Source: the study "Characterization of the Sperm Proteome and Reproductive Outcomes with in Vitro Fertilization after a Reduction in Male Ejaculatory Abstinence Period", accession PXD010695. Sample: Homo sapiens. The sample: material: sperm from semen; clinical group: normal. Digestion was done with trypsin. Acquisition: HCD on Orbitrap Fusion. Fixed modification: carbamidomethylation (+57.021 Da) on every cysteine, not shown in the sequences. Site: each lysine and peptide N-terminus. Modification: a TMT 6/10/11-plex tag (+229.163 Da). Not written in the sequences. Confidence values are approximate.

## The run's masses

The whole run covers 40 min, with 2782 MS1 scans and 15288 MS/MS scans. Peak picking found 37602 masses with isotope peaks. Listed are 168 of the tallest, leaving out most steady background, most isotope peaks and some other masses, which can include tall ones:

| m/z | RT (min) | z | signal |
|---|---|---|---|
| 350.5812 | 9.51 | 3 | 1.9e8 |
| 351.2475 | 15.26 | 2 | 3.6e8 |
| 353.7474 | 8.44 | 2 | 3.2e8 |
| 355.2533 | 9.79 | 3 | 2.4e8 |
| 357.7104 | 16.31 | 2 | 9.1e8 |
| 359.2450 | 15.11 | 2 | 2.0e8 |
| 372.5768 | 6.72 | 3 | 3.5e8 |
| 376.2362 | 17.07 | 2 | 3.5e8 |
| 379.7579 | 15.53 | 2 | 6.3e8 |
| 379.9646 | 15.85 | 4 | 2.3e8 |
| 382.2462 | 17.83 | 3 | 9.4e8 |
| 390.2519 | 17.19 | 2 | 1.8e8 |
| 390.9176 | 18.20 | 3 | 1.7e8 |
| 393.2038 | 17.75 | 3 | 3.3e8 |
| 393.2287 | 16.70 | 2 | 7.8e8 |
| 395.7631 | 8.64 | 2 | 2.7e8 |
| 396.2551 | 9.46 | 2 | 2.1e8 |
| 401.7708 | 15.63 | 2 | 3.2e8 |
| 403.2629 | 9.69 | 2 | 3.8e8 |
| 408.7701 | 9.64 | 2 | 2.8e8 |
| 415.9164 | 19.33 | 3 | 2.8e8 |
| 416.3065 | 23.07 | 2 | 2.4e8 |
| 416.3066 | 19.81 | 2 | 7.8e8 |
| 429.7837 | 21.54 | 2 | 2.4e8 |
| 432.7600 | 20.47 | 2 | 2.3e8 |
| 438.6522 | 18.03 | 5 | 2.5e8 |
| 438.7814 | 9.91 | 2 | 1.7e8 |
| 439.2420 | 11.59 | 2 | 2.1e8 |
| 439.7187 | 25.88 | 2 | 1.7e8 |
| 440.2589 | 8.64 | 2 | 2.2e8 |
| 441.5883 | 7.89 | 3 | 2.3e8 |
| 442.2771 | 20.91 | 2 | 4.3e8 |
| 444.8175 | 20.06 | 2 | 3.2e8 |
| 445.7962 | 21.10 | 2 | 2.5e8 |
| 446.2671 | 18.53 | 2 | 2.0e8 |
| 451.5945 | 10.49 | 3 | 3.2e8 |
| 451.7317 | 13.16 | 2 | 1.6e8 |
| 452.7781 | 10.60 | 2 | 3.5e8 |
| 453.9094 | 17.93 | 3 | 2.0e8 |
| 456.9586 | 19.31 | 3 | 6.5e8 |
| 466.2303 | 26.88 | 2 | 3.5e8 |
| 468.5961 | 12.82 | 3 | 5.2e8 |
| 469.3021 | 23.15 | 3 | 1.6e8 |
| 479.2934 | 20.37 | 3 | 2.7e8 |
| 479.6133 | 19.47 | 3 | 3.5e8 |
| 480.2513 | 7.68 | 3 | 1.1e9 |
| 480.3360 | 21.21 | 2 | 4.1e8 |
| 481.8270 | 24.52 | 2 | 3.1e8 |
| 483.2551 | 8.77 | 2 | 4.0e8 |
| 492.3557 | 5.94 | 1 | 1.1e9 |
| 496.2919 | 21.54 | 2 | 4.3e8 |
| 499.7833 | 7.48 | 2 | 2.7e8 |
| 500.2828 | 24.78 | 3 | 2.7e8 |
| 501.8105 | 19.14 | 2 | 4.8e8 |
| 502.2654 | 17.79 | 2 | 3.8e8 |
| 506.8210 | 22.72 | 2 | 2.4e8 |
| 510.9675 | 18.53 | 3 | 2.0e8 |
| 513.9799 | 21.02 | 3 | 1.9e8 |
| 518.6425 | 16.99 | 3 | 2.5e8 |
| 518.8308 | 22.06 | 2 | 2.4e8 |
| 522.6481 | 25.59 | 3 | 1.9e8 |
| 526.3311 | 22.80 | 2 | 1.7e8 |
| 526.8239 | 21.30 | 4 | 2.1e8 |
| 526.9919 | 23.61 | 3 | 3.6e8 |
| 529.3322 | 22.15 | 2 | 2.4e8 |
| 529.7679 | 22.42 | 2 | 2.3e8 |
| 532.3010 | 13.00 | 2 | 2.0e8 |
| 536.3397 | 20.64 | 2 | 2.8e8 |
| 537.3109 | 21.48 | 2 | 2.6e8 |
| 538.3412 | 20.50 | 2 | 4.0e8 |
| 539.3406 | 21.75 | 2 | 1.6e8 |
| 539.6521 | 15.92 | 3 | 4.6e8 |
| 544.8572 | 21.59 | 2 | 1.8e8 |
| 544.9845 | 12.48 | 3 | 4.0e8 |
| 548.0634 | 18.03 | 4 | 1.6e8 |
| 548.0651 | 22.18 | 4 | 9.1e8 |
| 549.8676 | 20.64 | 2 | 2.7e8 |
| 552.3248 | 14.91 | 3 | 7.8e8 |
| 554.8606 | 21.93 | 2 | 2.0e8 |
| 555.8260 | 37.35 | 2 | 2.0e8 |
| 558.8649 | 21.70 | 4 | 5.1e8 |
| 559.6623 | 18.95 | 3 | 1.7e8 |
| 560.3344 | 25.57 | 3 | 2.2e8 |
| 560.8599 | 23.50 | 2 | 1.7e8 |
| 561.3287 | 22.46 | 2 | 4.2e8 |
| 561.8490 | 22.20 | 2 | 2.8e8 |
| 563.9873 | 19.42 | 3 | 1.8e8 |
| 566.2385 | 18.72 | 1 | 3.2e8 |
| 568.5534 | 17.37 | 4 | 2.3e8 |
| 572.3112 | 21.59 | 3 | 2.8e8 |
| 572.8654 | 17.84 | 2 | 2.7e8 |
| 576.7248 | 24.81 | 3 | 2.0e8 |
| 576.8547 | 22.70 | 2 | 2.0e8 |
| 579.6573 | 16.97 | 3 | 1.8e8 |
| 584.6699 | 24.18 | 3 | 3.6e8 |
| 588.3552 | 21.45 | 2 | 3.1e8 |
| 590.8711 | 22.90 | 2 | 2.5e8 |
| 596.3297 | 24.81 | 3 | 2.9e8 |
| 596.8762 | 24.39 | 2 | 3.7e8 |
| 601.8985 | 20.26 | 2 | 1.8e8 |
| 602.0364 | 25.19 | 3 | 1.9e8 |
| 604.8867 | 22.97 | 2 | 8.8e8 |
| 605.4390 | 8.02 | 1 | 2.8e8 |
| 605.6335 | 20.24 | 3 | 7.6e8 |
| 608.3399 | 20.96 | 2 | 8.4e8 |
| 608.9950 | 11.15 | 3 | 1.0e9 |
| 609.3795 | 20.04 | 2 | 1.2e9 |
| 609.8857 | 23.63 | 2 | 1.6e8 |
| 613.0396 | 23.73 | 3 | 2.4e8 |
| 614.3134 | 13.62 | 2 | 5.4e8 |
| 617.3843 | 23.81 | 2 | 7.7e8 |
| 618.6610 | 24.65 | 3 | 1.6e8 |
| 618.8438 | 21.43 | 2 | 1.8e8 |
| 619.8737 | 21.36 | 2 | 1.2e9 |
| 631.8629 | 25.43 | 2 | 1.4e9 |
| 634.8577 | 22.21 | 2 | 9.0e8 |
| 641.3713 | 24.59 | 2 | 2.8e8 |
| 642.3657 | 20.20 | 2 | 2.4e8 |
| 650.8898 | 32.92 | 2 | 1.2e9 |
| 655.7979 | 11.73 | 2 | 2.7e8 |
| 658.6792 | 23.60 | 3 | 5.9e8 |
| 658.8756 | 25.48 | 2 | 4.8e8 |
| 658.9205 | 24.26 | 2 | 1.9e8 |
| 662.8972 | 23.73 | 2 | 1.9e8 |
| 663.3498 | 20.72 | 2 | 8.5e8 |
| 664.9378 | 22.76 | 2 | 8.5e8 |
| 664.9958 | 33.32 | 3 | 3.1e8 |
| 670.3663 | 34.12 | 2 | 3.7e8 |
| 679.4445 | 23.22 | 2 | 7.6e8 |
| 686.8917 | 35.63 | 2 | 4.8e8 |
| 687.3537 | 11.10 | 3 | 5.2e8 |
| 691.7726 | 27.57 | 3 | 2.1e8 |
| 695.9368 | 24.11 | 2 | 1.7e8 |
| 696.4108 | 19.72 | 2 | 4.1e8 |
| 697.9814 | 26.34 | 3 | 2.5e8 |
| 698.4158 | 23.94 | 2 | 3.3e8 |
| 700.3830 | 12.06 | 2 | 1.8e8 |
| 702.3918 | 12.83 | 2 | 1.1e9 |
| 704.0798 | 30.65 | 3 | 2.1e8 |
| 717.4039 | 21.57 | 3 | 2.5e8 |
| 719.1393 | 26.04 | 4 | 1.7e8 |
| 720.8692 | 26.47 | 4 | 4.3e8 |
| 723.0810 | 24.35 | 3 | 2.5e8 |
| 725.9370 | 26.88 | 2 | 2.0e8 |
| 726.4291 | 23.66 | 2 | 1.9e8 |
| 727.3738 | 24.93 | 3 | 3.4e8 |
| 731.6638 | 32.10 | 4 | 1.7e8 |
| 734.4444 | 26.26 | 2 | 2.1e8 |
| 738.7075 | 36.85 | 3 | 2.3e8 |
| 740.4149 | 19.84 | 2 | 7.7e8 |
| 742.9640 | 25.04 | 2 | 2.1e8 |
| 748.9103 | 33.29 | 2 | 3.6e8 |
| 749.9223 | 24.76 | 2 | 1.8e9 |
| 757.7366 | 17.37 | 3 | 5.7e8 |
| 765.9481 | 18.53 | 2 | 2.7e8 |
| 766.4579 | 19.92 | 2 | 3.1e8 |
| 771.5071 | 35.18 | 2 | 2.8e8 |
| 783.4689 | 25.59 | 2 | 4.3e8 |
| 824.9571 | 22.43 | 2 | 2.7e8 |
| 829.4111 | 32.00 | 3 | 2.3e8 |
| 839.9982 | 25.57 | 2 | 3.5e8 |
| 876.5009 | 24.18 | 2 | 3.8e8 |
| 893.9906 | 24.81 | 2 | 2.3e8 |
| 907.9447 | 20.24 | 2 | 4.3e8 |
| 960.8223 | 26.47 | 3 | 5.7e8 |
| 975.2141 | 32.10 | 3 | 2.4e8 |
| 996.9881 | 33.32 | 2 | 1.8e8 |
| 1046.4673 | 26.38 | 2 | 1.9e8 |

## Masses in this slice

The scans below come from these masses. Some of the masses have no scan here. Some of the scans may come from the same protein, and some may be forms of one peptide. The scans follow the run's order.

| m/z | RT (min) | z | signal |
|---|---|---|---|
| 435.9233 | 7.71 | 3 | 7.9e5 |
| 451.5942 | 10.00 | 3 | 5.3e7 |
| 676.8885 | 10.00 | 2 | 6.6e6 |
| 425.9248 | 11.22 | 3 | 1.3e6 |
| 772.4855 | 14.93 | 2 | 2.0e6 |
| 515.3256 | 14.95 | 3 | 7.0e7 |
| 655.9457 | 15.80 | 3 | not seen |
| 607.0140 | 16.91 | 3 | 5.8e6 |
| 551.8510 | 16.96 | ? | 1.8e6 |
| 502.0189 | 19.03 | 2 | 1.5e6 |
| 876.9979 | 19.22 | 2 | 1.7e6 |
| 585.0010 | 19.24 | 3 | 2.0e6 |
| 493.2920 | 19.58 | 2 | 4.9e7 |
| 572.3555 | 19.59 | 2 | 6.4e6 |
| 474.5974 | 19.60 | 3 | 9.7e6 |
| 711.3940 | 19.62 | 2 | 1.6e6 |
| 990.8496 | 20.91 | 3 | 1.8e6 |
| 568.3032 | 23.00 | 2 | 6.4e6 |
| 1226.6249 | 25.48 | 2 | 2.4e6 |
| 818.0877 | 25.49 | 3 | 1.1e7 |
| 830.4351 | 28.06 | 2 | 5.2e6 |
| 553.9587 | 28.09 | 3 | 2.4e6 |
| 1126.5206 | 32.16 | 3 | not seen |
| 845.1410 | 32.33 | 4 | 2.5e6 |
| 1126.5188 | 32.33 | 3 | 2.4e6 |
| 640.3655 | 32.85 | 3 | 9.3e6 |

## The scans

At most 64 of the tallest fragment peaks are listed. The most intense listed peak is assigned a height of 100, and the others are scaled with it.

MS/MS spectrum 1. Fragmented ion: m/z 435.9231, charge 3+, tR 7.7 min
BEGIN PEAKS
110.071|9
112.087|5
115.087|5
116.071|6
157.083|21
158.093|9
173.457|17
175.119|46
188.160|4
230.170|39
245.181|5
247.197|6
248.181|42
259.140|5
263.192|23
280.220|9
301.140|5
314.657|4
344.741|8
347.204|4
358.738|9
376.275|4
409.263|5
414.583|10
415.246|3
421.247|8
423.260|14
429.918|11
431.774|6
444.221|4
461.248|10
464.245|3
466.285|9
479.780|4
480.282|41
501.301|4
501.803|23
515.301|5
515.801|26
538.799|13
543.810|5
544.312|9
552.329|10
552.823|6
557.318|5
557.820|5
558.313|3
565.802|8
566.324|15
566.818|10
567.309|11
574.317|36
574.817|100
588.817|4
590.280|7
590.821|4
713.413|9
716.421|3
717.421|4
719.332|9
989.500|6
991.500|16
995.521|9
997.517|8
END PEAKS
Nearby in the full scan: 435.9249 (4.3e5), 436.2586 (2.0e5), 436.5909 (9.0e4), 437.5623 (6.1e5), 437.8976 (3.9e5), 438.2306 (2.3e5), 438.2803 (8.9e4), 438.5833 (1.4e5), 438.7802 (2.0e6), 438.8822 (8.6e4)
First choice: KEENATR
Reliability: very high
Source protein: Solute carrier family 2, facilitated glucose transporter member 14 (SLC2A14, Q8TDB8)
Matched peaks:
ion	m/z
imm R-17	112.09
y1-17	158.09
y1	175.12
intact tag	230.17
y2-17	259.14
y3	347.20
b2^2+	358.74
b3^2+	423.26
precursor-18^3+	429.92
y4-17	444.22
y4	461.25
b4^2+	480.28
b5^2+	515.80
b6-18^2+	557.32
b6-18^2+ isotope	557.82
b6^2+	566.32
y6	719.33

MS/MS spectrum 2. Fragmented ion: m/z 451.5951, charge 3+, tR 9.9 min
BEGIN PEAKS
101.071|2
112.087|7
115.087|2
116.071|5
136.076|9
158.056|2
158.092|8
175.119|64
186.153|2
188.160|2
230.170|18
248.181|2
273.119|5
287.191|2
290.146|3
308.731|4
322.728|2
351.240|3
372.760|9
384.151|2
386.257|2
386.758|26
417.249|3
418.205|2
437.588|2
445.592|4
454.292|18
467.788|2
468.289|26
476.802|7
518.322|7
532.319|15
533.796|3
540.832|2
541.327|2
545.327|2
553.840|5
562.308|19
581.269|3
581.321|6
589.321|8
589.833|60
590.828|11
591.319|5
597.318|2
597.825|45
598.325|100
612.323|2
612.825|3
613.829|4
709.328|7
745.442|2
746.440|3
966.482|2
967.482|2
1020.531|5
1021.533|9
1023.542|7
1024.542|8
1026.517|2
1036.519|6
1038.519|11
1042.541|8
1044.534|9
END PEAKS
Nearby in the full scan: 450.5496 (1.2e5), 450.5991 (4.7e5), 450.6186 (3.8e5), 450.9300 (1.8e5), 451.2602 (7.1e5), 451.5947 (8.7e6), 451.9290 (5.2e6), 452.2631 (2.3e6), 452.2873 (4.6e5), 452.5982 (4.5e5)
First choice: GKGAYQDR
Reliability: very high
Source protein: T-complex protein 1 subunit delta (CCT4, P50991)
Matched peaks:
ion	m/z
imm Q	101.07
imm R-17	112.09
imm Y	136.08
y1-17	158.09
y1	175.12
intact tag	230.17
y2-17	273.12
b1	287.19
y2	290.15
b2^2+	322.73
b3^2+	351.24
b4^2+	386.76
y3	418.21
precursor-18^3+	445.59
b5^2+	468.29
b6^2+	532.32
y7^2+	533.80
y4	581.27
b7-17^2+	581.32
b7^2+	589.83
y6	709.33

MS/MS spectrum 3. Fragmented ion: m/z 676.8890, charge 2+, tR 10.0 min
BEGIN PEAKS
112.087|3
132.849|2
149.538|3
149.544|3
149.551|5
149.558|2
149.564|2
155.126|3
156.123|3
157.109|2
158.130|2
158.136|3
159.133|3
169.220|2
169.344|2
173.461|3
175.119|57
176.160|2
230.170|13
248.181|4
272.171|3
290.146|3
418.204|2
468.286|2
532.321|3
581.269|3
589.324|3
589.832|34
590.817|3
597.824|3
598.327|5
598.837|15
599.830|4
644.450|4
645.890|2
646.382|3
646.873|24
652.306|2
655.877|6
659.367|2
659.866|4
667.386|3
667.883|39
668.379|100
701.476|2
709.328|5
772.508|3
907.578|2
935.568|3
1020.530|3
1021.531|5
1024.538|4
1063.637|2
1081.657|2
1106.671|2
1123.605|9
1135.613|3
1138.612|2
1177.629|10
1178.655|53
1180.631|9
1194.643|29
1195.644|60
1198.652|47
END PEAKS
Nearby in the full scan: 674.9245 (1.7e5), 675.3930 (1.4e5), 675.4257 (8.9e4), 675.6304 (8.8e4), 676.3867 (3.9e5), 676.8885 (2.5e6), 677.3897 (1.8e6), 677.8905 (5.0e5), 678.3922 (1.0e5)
The same neutral mass as scan 2, in a different charge state and at about the same time. The peaks in common include scan 2's b5^2+, b6^2+, b7^2+, y1, y2, y3, y4 and y6.
First choice: GKGAYQDR
Reliability: very high
Source protein: T-complex protein 1 subunit delta (CCT4, P50991)
Matched peaks:
ion	m/z
imm R-17	112.09
y1-18	157.11
y1	175.12
intact tag	230.17
y2	290.15
y3	418.20
b5^2+	468.29
b6^2+	532.32
y4	581.27
b7^2+	589.83
b2	644.45
y5	652.31
precursor-18^2+	667.88
precursor-17^2+	668.38
b3	701.48
y6	709.33
b4	772.51
a5	907.58
b5	935.57
b6	1063.64
b7	1178.66

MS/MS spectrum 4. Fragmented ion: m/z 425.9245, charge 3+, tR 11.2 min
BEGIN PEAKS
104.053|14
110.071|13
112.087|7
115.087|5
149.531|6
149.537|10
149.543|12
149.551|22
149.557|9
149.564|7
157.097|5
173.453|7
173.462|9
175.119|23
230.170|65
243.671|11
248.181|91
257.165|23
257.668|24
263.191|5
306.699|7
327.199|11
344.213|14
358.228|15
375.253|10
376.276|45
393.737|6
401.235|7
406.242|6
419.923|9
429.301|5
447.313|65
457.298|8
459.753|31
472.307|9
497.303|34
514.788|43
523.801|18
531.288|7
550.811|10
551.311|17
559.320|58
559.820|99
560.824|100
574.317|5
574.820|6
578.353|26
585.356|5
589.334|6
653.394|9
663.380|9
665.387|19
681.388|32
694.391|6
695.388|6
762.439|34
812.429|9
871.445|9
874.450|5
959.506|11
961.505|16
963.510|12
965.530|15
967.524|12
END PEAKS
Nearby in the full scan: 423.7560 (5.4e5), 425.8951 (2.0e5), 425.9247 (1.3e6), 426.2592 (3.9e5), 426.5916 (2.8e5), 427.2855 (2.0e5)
First choice: QRPSMAK
Reliability: very high
Source protein: Uncharacterized protein C1orf185 (C1orf185, Q5T7R7)
Matched peaks:
ion	m/z
imm M	104.05
imm R-17	112.09
intact tag	230.17
b2^2+	257.67
b1	358.23
y1	376.28
precursor-18^3+	419.92
y2-18	429.30
y2	447.31
b2-17	497.30
y3	578.35
y4	665.39
b4-17	681.39
y5	762.44
b5-17	812.43

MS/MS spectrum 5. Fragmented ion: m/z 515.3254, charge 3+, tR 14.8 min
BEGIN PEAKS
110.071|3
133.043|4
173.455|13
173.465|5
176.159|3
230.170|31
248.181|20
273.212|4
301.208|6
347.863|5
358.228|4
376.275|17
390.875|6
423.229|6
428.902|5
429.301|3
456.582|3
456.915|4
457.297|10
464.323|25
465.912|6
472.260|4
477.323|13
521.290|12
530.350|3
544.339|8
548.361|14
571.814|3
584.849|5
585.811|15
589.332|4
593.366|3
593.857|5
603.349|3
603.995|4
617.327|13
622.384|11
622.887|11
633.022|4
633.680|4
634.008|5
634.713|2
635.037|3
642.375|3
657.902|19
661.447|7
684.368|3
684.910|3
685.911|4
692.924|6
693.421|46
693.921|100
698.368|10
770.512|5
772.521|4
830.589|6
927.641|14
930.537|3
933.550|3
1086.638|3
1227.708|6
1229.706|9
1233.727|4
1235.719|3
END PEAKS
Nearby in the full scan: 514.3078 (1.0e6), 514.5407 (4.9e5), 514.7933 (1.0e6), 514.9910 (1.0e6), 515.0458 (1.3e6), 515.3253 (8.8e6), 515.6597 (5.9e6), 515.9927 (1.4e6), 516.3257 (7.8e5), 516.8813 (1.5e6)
First choice: AGVCPPKK
Reliability: very high
Source protein: Antileukoproteinase (SLPI, P03973)
Matched peaks:
ion	m/z
imm C(cam)	133.04
intact tag	230.17
a1	273.21
b1	301.21
b2	358.23
y1	376.28
a3	429.30
b3	457.30
y4^2+	464.32
y5^2+	544.34
b7^2+	584.85
a4	589.33
b4	617.33
y7^2+	622.38
y7^2+ isotope	622.89
y3	830.59
y4	927.64

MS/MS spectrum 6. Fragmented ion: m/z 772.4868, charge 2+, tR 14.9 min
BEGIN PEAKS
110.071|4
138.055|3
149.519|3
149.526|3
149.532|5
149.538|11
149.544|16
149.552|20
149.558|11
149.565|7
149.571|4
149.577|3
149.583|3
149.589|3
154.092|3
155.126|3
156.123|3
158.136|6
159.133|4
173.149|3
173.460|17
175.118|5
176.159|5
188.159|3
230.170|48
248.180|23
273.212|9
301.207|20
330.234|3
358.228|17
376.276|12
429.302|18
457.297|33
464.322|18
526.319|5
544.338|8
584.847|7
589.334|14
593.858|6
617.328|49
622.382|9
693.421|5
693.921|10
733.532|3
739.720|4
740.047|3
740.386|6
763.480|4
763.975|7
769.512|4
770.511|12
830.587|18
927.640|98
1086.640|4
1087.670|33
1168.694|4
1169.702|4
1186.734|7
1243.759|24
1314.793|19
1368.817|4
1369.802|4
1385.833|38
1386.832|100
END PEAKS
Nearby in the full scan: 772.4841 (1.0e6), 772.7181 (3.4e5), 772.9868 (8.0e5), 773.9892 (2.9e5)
Same neutral mass as scan 5, in a different charge state and at about the same time. The peaks in common include scan 5's b4, b7^2+, y1, y3, y4, y4^2+, y5^2+ and y7^2+.
First choice: AGVCPPKK
Reliability: very high
Source protein: Antileukoproteinase (SLPI, P03973)
Matched peaks:
ion	m/z
intact tag	230.17
a1	273.21
b1	301.21
a2	330.23
b2	358.23
y1	376.28
a3	429.30
b3	457.30
y4^2+	464.32
y5^2+	544.34
b7^2+	584.85
a4	589.33
b4	617.33
y7^2+	622.38
y2	733.53
precursor-18^2+	763.48
precursor-17^2+	763.98
y3	830.59
y4	927.64
y5	1087.67
b7	1168.69
y6-17	1169.70
y6	1186.73
y7	1243.76

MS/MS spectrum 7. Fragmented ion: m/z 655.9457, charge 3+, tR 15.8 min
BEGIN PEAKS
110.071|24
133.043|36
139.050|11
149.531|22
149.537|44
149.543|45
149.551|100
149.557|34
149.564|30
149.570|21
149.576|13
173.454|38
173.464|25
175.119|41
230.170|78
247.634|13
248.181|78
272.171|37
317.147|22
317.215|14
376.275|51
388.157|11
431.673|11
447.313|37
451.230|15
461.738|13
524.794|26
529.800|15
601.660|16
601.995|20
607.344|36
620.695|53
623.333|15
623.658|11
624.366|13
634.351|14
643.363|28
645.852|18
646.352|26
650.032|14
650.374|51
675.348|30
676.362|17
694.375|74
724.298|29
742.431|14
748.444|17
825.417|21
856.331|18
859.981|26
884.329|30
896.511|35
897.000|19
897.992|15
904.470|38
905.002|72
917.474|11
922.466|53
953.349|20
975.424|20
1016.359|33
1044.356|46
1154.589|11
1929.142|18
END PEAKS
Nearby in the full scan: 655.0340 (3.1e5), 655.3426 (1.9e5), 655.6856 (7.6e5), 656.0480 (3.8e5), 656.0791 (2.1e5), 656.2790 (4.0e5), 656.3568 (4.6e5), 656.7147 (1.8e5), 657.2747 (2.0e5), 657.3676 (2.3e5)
First choice: SCCSCCPMSCAK
Reliability: very high
Source protein: Metallothionein-1A (MT1A, P04731)
Matched peaks:
ion	m/z
imm C(cam)	133.04
intact tag	230.17
y1	376.28
y2	447.31
y6^2+	461.74
y3	607.34
y4-18	676.36
y4	694.38
b4	724.30
y5	825.42
a5	856.33
b5	884.33
y6	922.47
a6	1016.36
b6	1044.36

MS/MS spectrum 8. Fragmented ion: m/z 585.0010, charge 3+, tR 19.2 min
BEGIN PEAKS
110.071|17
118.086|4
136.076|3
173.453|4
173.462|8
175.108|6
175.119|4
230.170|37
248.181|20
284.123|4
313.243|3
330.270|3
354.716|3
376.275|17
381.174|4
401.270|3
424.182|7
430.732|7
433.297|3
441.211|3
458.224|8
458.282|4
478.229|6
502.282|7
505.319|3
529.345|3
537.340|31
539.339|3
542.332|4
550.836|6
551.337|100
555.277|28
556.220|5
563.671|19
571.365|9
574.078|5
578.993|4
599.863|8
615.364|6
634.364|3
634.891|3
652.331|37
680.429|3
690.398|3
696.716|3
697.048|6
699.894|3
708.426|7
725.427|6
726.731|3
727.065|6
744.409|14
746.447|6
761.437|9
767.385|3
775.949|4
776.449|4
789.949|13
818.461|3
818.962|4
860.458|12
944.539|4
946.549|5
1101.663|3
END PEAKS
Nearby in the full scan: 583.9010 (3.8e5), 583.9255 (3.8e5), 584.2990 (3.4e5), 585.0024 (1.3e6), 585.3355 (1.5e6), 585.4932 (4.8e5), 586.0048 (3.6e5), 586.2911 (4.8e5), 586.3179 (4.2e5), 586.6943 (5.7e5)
First choice: GGGTLEKPPPGEGV
Reliability: very high
Source protein: Tektin-like protein 1 (TEKTL1, Q8IYK2)
Matched peaks:
ion	m/z
y1	118.09
y2	175.11
intact tag	230.17
int PGE	284.12
int PPGE	381.17
y5	458.22
int PPPGE	478.23
b4	502.28
b7-18^2+	542.33
b7^2+	551.34
y6	555.28
precursor-18^3+	578.99
b8^2+	599.86
b5	615.36
y7	652.33
b11^2+	725.43
b6	744.41
b12^2+	789.95
b13^2+	818.46
b13^2+ isotope	818.96
b7	1101.66

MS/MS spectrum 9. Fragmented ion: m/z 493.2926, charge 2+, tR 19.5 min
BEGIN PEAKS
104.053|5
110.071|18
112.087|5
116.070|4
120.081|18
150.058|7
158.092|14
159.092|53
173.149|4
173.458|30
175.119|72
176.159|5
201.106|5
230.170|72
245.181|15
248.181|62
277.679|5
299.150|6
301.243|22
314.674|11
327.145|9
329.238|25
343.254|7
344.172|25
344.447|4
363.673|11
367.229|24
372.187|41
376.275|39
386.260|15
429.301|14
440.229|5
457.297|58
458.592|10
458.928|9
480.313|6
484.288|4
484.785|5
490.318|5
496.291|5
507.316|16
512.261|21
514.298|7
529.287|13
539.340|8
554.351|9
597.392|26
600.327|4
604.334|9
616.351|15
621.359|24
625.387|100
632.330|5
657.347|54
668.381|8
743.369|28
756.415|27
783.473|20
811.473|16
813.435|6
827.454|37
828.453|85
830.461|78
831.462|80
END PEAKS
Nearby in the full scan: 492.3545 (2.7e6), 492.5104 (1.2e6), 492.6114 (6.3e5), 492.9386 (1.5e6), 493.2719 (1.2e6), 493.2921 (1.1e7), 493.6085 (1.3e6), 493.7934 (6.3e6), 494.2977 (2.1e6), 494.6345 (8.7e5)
First choice: VGAPAWR
Reliability: very high
Source protein: Tektin-like protein 1 (TEKTL1, Q8IYK2)
Matched peaks:
ion	m/z
imm R-17	112.09
y1-17	158.09
imm W	159.09
y1	175.12
intact tag	230.17
a1	301.24
b1	329.24
y2-17	344.17
b2	386.26
a3	429.30
b3	457.30
precursor-18^2+	484.29
precursor-18^2+ isotope	484.79
y4-17	512.26
y4	529.29
b4	554.35
a5	597.39
y5	600.33
b5	625.39
y6	657.35
a6	783.47
b6	811.47

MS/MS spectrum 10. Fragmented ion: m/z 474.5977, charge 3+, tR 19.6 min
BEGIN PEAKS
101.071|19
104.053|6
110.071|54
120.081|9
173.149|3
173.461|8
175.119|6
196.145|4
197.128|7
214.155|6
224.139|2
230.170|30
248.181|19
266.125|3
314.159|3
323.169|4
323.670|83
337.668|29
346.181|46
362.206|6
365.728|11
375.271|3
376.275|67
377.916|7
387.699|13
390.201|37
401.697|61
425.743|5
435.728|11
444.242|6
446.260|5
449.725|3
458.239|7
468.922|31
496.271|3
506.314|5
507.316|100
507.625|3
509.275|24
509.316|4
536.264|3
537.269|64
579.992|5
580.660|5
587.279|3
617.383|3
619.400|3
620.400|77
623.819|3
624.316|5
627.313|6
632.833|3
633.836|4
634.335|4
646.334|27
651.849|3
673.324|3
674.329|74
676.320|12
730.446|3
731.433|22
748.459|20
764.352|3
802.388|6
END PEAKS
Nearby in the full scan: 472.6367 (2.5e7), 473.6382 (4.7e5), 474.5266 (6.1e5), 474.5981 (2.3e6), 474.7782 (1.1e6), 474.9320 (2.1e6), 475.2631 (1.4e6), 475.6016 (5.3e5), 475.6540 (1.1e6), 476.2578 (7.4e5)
First choice: CFHQLMK
Reliability: very high
Source protein: Thymidylate kinase (DTYMK, P23919)
Matched peaks:
ion	m/z
imm Q	101.07
imm M	104.05
imm H	110.07
imm F	120.08
intact tag	230.17
int HQ	266.13
b3^2+	337.67
a1	362.21
y1	376.28
b1	390.20
b4^2+	401.70
b5-17^2+	449.73
b5^2+	458.24
precursor-17^3+	468.92
y2	507.32
a2	509.28
b2	537.27
y3	620.40
a3	646.33
b3	674.33
y4-18	730.45
y4-17	731.43
y4	748.46
b4	802.39

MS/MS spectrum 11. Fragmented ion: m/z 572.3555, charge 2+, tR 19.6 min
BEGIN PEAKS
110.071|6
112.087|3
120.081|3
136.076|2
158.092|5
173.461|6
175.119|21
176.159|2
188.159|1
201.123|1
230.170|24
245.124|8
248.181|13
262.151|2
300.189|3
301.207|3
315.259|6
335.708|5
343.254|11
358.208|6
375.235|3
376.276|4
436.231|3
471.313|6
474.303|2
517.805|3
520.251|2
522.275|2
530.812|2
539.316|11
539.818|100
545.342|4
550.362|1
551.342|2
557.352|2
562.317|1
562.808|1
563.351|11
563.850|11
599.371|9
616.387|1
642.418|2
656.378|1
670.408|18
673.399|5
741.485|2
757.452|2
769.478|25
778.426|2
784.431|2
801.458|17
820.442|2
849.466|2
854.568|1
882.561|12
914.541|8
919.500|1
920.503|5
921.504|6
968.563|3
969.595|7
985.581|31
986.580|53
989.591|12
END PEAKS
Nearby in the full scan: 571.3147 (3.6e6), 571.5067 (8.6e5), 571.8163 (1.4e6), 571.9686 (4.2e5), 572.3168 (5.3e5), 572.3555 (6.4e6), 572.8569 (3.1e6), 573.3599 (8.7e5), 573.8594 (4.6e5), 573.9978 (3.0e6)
First choice: LQQAVLSR
Reliability: very high
Source protein: BRISC complex subunit Abraxas 2 (ABRAXAS2, Q15018)
Matched peaks:
ion	m/z
imm R-17	112.09
y1-17	158.09
y1	175.12
intact tag	230.17
y2-17	245.12
y2	262.15
a1	315.26
b1	343.25
y3-17	358.21
y3	375.24
b2	471.31
y4	474.30
y5	545.34
precursor-18^2+	563.35
precursor-18^2+ isotope	563.85
b3	599.37
a4	642.42
y6-17	656.38
b4	670.41
y6	673.40
a5	741.49
b5	769.48
y7-17	784.43
y7	801.46
a6	854.57
b6	882.56
b7	969.60

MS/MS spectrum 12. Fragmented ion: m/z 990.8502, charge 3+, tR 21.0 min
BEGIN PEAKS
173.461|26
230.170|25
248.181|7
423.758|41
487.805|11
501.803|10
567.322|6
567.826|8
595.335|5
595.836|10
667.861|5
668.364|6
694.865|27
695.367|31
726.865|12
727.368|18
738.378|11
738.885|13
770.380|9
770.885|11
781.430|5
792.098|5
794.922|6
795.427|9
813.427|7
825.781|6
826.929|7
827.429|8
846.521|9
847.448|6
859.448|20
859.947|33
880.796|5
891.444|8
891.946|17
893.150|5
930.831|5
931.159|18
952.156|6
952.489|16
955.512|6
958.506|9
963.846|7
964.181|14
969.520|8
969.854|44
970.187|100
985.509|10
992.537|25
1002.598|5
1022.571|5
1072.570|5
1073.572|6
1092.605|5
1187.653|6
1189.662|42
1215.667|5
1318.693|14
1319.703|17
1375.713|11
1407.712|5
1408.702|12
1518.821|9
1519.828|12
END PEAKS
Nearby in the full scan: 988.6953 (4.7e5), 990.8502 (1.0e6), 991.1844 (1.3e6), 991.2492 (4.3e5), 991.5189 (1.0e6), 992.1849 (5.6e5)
First choice: SGKDGVMGM(+15.99)N(+0.98)SIEPAKETTTNV
Reliability: high
Source protein: Solute carrier family 2, facilitated glucose transporter member 14 (SLC2A14, Q8TDB8)
Matched peaks:
ion	m/z
intact tag	230.17
b4^2+	423.76
b6^2+	501.80
b7^2+	567.32
b7^2+ isotope	567.83
y9^2+	595.34
b8^2+	595.84
b10^2+	726.87
b10^2+ isotope	727.37
b11^2+	770.38
b11^2+ isotope	770.89
b12^2+	826.93
b12^2+ isotope	827.43
b13^2+	891.44
precursor-64^3+	969.52
b6	1002.60
y8	1092.61
y9	1189.66
y12	1518.82
y12 isotope	1519.83

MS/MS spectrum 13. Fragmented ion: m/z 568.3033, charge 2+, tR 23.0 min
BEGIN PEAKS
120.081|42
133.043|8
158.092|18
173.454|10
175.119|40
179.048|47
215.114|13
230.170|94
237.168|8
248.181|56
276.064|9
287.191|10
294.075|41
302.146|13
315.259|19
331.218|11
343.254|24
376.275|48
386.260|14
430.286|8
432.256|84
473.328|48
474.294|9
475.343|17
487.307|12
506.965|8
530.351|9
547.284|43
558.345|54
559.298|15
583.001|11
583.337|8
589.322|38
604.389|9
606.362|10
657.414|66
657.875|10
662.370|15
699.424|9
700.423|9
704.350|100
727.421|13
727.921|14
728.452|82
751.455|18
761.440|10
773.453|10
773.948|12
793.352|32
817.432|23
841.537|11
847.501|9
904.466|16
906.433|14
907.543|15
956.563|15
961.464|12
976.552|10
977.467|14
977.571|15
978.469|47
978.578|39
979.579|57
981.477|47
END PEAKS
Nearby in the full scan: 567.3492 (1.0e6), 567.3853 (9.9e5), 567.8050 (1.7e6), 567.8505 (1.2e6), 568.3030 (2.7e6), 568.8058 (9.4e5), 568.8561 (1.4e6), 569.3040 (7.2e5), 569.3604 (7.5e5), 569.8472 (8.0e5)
First choice: IMN(+0.98)DLSGR
Reliability: very high
Source protein: Receptor expression-enhancing protein 6 (REEP6, Q96HR9)
Matched peaks:
ion	m/z
y1-17	158.09
y1	175.12
y2-17	215.11
intact tag	230.17
y3-17	302.15
a1	315.26
b1	343.25
y4	432.26
b2	474.29
y5	547.28
precursor-18^2+	559.30
b3	589.32
b4	704.35
y7	793.35
b5	817.43
b6	904.47

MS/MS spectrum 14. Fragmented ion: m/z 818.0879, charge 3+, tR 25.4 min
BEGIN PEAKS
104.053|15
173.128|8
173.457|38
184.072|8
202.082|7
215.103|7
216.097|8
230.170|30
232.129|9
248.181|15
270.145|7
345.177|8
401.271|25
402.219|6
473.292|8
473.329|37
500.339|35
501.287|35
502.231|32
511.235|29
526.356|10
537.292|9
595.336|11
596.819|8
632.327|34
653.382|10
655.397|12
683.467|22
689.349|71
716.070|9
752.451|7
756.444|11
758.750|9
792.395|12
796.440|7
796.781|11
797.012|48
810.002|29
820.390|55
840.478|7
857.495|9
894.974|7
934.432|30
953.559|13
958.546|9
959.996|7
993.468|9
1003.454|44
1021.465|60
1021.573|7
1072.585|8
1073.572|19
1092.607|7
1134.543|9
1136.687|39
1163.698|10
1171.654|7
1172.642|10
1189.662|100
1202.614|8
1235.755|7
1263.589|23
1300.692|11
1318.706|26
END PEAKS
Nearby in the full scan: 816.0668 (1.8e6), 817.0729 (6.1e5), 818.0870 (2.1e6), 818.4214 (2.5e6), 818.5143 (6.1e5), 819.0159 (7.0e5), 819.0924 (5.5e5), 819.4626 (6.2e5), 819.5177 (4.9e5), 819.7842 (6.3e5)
Relative to scan 12, this peptide measures about 518.29 Da lighter. The peaks in common include that scan's y8, y9 and y9^2+.
First choice: DGVMGMNSIEPAKETTTNV
Reliability: very high
Source protein: Solute carrier family 2, facilitated glucose transporter member 14 (SLC2A14, Q8TDB8)
Matched peaks:
ion	m/z
imm M	104.05
int NS-18	184.07
int NS	202.08
y2-17	215.10
int TN	216.10
intact tag	230.17
y2	232.13
b2	402.22
a3	473.29
b3	501.29
int PAK	526.36
y9^2+	595.34
b4	632.33
int EPAK	655.40
b5	689.35
int PAKET	756.44
a6	792.40
b6	820.39
int PAKETT	857.50
b13^2+	894.97
b7	934.43
a8	993.47
b8-18	1003.45
b8	1021.47
y7	1021.57
y8	1092.61
b9	1134.54
y9-18	1171.65
y9-17	1172.64
y9	1189.66
b10	1263.59
y10-18	1300.69
y10	1318.71

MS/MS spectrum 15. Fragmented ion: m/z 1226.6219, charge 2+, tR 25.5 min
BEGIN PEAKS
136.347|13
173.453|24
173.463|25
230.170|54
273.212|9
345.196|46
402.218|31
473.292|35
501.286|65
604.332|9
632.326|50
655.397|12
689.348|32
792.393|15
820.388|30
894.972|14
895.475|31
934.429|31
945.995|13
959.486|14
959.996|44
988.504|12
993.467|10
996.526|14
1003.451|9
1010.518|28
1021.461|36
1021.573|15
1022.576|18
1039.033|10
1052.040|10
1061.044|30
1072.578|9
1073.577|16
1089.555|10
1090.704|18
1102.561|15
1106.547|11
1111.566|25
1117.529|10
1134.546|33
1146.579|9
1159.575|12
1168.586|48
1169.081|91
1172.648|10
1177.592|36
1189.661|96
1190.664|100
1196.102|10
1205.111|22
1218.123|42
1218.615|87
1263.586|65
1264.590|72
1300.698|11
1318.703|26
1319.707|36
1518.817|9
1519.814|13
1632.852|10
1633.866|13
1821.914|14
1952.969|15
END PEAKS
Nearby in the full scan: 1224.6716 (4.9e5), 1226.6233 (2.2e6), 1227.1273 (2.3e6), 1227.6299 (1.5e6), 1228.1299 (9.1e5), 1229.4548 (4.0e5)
Same neutral mass as scan 14, at another charge and at about the same time. The peaks in common include scan 14's b7, b8, b9, b10, b13^2+, y7, y9 and y10.
First choice: DGVMGMNSIEPAKETTTNV
Reliability: very high
Source protein: Solute carrier family 2, facilitated glucose transporter member 14 (SLC2A14, Q8TDB8)
Matched peaks:
ion	m/z
intact tag	230.17
b1	345.20
b2	402.22
a3	473.29
b3	501.29
a4	604.33
b4	632.33
int EPAK	655.40
b5	689.35
a6	792.39
b6	820.39
b13^2+	894.97
b13^2+ isotope	895.48
b7	934.43
b14^2+	959.49
a8	993.47
b8-18	1003.45
b8	1021.46
y7	1021.57
y7 isotope	1022.58
a9	1106.55
b9-17	1117.53
b9	1134.55
b18-17^2+	1159.58
y9	1189.66
y9 isotope	1190.66
b10	1263.59
b10 isotope	1264.59
y10-18	1300.70
y10	1318.70
y10 isotope	1319.71
y12	1518.82
y12 isotope	1519.81
y13	1632.85
y13 isotope	1633.87

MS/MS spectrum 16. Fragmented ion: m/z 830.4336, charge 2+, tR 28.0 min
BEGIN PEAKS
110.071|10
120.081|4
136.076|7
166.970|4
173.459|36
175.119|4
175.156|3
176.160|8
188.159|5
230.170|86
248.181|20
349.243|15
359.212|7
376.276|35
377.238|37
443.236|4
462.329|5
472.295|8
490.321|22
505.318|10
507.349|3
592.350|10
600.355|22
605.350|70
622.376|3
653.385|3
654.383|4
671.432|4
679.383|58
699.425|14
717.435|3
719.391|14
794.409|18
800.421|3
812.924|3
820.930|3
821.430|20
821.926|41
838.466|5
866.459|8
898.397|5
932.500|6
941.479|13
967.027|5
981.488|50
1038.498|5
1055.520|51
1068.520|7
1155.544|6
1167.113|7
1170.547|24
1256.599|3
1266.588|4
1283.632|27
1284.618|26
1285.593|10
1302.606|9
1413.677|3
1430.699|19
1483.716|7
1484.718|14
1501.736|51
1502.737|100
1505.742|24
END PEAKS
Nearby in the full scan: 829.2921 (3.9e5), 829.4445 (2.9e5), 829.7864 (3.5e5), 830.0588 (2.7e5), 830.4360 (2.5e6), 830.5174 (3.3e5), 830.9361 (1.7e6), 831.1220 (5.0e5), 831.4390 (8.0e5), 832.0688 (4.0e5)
First choice: FLDNFDSSEK
Reliability: very high
Source protein: Calcyphosin (CAPS, Q13938)
Matched peaks:
ion	m/z
imm F	120.08
intact tag	230.17
a1	349.24
y1	376.28
b1	377.24
a2	462.33
b2	490.32
y2	505.32
y3	592.35
b3	605.35
y4	679.38
b4	719.39
y5	794.41
precursor-18^2+	821.43
precursor-17^2+	821.93
a5	838.47
b5	866.46
y6	941.48
b6	981.49
y7-17	1038.50
y7	1055.52
b7	1068.52
b8	1155.54
y8	1170.55
b9-18	1266.59
y9	1283.63

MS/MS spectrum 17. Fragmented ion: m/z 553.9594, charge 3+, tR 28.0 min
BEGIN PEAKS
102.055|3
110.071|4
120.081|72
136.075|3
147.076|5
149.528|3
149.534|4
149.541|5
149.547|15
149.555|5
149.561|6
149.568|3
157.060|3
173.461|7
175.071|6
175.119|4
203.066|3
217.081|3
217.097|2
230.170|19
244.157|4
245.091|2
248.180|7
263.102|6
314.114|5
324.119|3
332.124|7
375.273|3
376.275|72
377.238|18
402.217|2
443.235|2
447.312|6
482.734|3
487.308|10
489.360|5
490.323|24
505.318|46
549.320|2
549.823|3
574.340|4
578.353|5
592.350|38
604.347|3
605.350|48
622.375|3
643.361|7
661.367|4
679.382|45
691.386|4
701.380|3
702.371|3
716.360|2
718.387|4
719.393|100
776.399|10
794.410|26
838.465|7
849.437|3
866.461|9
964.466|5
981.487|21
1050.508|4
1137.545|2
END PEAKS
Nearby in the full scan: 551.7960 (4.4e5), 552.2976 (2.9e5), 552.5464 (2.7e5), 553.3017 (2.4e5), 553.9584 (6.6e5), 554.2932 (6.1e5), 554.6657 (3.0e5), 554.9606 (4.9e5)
Same neutral mass as scan 16, at another charge and at about the same time. Recurring here: that scan's b4, b5, b6, y1, y2, y3, y4 and y5.
First choice: FLDNFDSSEK
Reliability: very high
Source protein: Calcyphosin (CAPS, Q13938)
Matched peaks:
ion	m/z
imm E	102.06
imm F	120.08
int SS-28	147.08
int SS-18	157.06
int SS	175.07
int DS	203.07
int SE	217.08
intact tag	230.17
y2-18^2+	244.16
int FD	263.10
y1	376.28
b1	377.24
y2-18	487.31
b2	490.32
y2	505.32
y3-18	574.34
y3	592.35
b3	605.35
y4-18	661.37
y4	679.38
b4-18	701.38
b4-17	702.37
b4	719.39
y5-18	776.40
y5	794.41
a5	838.47
b5-17	849.44
b5	866.46
b6-17	964.47
b6	981.49
b7-18	1050.51
b8-18	1137.55

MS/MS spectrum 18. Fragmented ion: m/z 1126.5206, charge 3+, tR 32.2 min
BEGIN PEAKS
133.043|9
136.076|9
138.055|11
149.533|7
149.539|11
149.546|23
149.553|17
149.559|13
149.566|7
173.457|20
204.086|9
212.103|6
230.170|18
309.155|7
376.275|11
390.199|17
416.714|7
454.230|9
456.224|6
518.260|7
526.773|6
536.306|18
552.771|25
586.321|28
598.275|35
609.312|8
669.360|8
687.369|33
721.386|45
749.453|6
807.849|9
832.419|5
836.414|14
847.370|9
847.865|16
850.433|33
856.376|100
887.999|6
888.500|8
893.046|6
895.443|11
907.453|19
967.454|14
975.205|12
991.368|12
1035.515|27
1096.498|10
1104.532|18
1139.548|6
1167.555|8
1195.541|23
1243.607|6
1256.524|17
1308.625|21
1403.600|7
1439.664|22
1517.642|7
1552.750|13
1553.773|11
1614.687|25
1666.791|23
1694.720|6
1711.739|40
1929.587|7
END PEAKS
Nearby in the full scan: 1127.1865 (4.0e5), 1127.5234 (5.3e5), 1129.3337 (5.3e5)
First choice: CPVTYGQCLMLNPPNFCEMDGQCK
Reliability: very high
Source protein: Antileukoproteinase (SLPI, P03973)
Matched peaks:
ion	m/z
imm C(cam)	133.04
imm Y	136.08
int NP	212.10
intact tag	230.17
int NPP	309.16
y1	376.28
b1	390.20
int MLNP	456.22
int PVTYG	518.26
y2	536.31
b3	586.32
b4-18	669.36
b4	687.37
y4	721.39
y11^2+	807.85
b5-18	832.42
y5	836.41
y12-18^2+	847.37
y12-17^2+	847.87
b5	850.43
y12^2+	856.38
b6	907.45
y6	967.45
b7	1035.52
y7	1096.50
a8	1167.56
b8	1195.54
y8	1256.52
b9	1308.63
y9	1403.60
b10	1439.66
y10	1517.64
b11	1552.75
y11	1614.69
b12	1666.79
y12-17	1694.72
y12	1711.74

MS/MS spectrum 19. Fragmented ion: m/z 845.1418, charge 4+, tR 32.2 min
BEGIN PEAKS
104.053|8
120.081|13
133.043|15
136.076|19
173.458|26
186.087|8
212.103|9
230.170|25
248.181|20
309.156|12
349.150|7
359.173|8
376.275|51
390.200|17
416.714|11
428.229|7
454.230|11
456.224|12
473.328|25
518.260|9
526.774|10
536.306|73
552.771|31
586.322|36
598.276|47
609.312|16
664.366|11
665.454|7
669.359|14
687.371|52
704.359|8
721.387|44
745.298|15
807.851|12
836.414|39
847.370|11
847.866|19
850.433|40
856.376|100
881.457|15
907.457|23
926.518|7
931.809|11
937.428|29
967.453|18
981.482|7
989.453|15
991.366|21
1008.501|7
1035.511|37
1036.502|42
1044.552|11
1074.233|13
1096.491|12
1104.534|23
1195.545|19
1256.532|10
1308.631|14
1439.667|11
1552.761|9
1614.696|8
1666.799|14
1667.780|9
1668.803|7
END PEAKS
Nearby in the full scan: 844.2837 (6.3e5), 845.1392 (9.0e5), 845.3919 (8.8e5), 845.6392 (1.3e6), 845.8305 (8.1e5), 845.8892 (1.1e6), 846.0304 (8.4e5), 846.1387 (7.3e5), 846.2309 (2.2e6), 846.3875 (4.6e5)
Same neutral mass as scan 18, at another charge and at about the same time. Recurring here: scan 18's y4, y5, y6, y7, y8, y11, y11^2+ and y12^2+.
First choice: CPVTYGQCLMLNPPNFCEMDGQCK
Reliability: very high
Source protein: Antileukoproteinase (SLPI, P03973)
Matched peaks:
ion	m/z
imm M	104.05
imm F	120.08
imm C(cam)	133.04
imm Y	136.08
int GQ	186.09
int NP	212.10
intact tag	230.17
int NPP	309.16
int YGQ	349.15
int MLN	359.17
y1	376.28
b1	390.20
int PPNF	456.22
int PVTYG	518.26
y2	536.31
b3	586.32
y3	664.37
b4-18	669.36
b4	687.37
y4-17	704.36
y4	721.39
int PPNFCE	745.30
y11^2+	807.85
y5	836.41
y12-18^2+	847.37
y12-17^2+	847.87
b5	850.43
y12^2+	856.38
b6	907.46
y6	967.45
b7	1035.51
y7	1096.49
b8	1195.55
y8	1256.53
b9	1308.63
b10	1439.67
b11	1552.76
y11	1614.70
b12	1666.80

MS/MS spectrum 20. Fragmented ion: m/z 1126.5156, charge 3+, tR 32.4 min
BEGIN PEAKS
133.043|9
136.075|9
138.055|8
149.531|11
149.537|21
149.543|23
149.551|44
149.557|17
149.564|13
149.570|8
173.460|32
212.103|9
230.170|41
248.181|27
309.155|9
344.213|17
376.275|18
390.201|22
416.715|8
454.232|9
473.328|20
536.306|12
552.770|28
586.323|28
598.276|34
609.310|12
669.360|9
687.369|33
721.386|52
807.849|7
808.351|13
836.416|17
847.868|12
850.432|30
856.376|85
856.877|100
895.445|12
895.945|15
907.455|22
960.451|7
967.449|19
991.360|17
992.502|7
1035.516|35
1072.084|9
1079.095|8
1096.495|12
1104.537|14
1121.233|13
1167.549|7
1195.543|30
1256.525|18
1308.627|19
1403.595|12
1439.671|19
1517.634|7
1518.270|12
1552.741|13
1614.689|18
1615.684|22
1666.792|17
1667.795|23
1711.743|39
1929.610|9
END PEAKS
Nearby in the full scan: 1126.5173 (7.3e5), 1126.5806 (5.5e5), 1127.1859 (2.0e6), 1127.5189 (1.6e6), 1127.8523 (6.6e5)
Same neutral mass as scan 19, in a different charge state and at about the same time. Recurring here: scan 19's y4, y5, y6, y7, y8, y11, y11^2+ and y12^2+.
First choice: CPVTYGQCLMLNPPNFCEMDGQCK
Reliability: very high
Source protein: Antileukoproteinase (SLPI, P03973)
Matched peaks:
ion	m/z
imm C(cam)	133.04
imm Y	136.08
int NP	212.10
intact tag	230.17
int NPP	309.16
y1	376.28
b1	390.20
y2	536.31
b3	586.32
b4-18	669.36
b4	687.37
y4	721.39
y11^2+	807.85
y11^2+ isotope	808.35
y5	836.42
y12-17^2+	847.87
b5	850.43
y12^2+	856.38
y12^2+ isotope	856.88
b6	907.46
y6	967.45
b7	1035.52
y7	1096.50
a8	1167.55
b8	1195.54
y8	1256.53
b9	1308.63
y9	1403.60
b10	1439.67
y10	1517.63
b11	1552.74
y11	1614.69
y11 isotope	1615.68
b12	1666.79
b12 isotope	1667.80
y12	1711.74

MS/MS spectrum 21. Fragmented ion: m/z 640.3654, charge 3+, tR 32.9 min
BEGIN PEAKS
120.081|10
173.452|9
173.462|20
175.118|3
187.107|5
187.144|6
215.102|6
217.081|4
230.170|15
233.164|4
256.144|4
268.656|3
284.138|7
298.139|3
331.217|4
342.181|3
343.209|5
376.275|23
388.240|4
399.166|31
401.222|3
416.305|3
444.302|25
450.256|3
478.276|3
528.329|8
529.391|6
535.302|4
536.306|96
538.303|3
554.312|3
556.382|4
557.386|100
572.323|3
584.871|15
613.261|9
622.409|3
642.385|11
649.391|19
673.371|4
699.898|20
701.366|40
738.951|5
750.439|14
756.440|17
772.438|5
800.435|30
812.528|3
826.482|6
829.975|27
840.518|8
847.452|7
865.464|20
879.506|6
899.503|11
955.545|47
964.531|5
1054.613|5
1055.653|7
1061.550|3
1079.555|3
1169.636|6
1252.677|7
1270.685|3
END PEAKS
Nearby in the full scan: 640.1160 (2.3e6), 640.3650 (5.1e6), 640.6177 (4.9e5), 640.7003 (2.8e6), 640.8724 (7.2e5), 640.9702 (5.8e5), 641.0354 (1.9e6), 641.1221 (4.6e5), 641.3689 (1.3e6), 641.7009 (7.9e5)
First choice: TIIPWDVDTICK
Reliability: very high
Source protein: 2-oxoisovalerate dehydrogenase subunit beta, mitochondrial (BCKDHB, P21953)
Matched peaks:
ion	m/z
int DV-28	187.11
int DV	215.10
int DT	217.08
intact tag	230.17
int PW-28	256.14
y2^2+	268.66
int PW	284.14
b1	331.22
y1	376.28
int PWD	399.17
a2	416.31
b2	444.30
a3	529.39
y2	536.31
b3	557.39
int PWDVD	613.26
y3	649.39
y4	750.44
a5	812.53
b5	840.52
y5-18	847.45
y5	865.46
b6	955.55
y6	964.53
b7	1054.61
y7-18	1061.55
y7	1079.56
b8	1169.64
b9-18	1252.68
b9	1270.69

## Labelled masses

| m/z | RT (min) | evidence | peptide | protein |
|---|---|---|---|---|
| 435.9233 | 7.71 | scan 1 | KEENATR | SLC2A14 |
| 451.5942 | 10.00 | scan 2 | GKGAYQDR | CCT4 |
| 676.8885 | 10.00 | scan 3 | GKGAYQDR | CCT4 |
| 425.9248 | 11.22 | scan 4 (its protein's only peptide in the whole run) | QRPSMAK | C1orf185 (rests on one peptide) |
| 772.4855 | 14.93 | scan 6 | AGVCPPKK | SLPI |
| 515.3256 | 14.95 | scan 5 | AGVCPPKK | SLPI |
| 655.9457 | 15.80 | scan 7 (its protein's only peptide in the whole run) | SCCSCCPMSCAK | MT1A (rests on one peptide) |
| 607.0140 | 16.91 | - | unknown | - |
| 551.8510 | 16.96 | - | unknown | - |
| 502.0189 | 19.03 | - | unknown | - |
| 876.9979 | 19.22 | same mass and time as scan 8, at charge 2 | GGGTLEKPPPGEGV | TEKTL1 |
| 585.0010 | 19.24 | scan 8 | GGGTLEKPPPGEGV | TEKTL1 |
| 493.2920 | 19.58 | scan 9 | VGAPAWR | TEKTL1 |
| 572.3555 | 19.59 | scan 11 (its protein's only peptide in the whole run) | LQQAVLSR | ABRAXAS2 (rests on one peptide) |
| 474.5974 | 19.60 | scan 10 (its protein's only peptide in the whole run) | CFHQLMK | DTYMK (rests on one peptide) |
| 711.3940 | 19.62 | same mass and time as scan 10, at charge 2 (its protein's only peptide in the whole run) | CFHQLMK | DTYMK (rests on one peptide) |
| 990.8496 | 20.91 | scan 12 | SGKDGVMGM(+15.99)N(+0.98)SIEPAKETTTNV | SLC2A14 |
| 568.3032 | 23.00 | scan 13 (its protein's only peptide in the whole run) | IMN(+0.98)DLSGR | REEP6 (rests on one peptide) |
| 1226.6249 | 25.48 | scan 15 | DGVMGMNSIEPAKETTTNV | SLC2A14 |
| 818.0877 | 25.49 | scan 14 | DGVMGMNSIEPAKETTTNV | SLC2A14 |
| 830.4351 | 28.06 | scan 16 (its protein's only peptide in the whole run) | FLDNFDSSEK | CAPS (rests on one peptide) |
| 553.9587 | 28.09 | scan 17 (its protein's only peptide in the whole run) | FLDNFDSSEK | CAPS (rests on one peptide) |
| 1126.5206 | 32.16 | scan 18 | CPVTYGQCLMLNPPNFCEMDGQCK | SLPI |
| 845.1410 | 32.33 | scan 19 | CPVTYGQCLMLNPPNFCEMDGQCK | SLPI |
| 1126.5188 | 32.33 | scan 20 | CPVTYGQCLMLNPPNFCEMDGQCK | SLPI |
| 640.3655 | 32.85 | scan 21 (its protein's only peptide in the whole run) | TIIPWDVDTICK | BCKDHB (rests on one peptide) |

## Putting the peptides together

- Scans 1, 12, 14 and 15: 3 peptides of Solute carrier family 2, facilitated glucose transporter member 14 (SLC2A14, Q8TDB8). These scans cover residues 242-248 and 499-520 of its 520 residues.
- Scans 5, 6, 18, 19 and 20: 2 peptides of Antileukoproteinase (SLPI, P03973). These scans cover residues 32-39 and 89-112 of its 132 residues.
- Scans 8 and 9: 2 peptides of Tektin-like protein 1 (TEKTL1, Q8IYK2). These scans cover residues 16-22 and 80-93 of its 499 residues.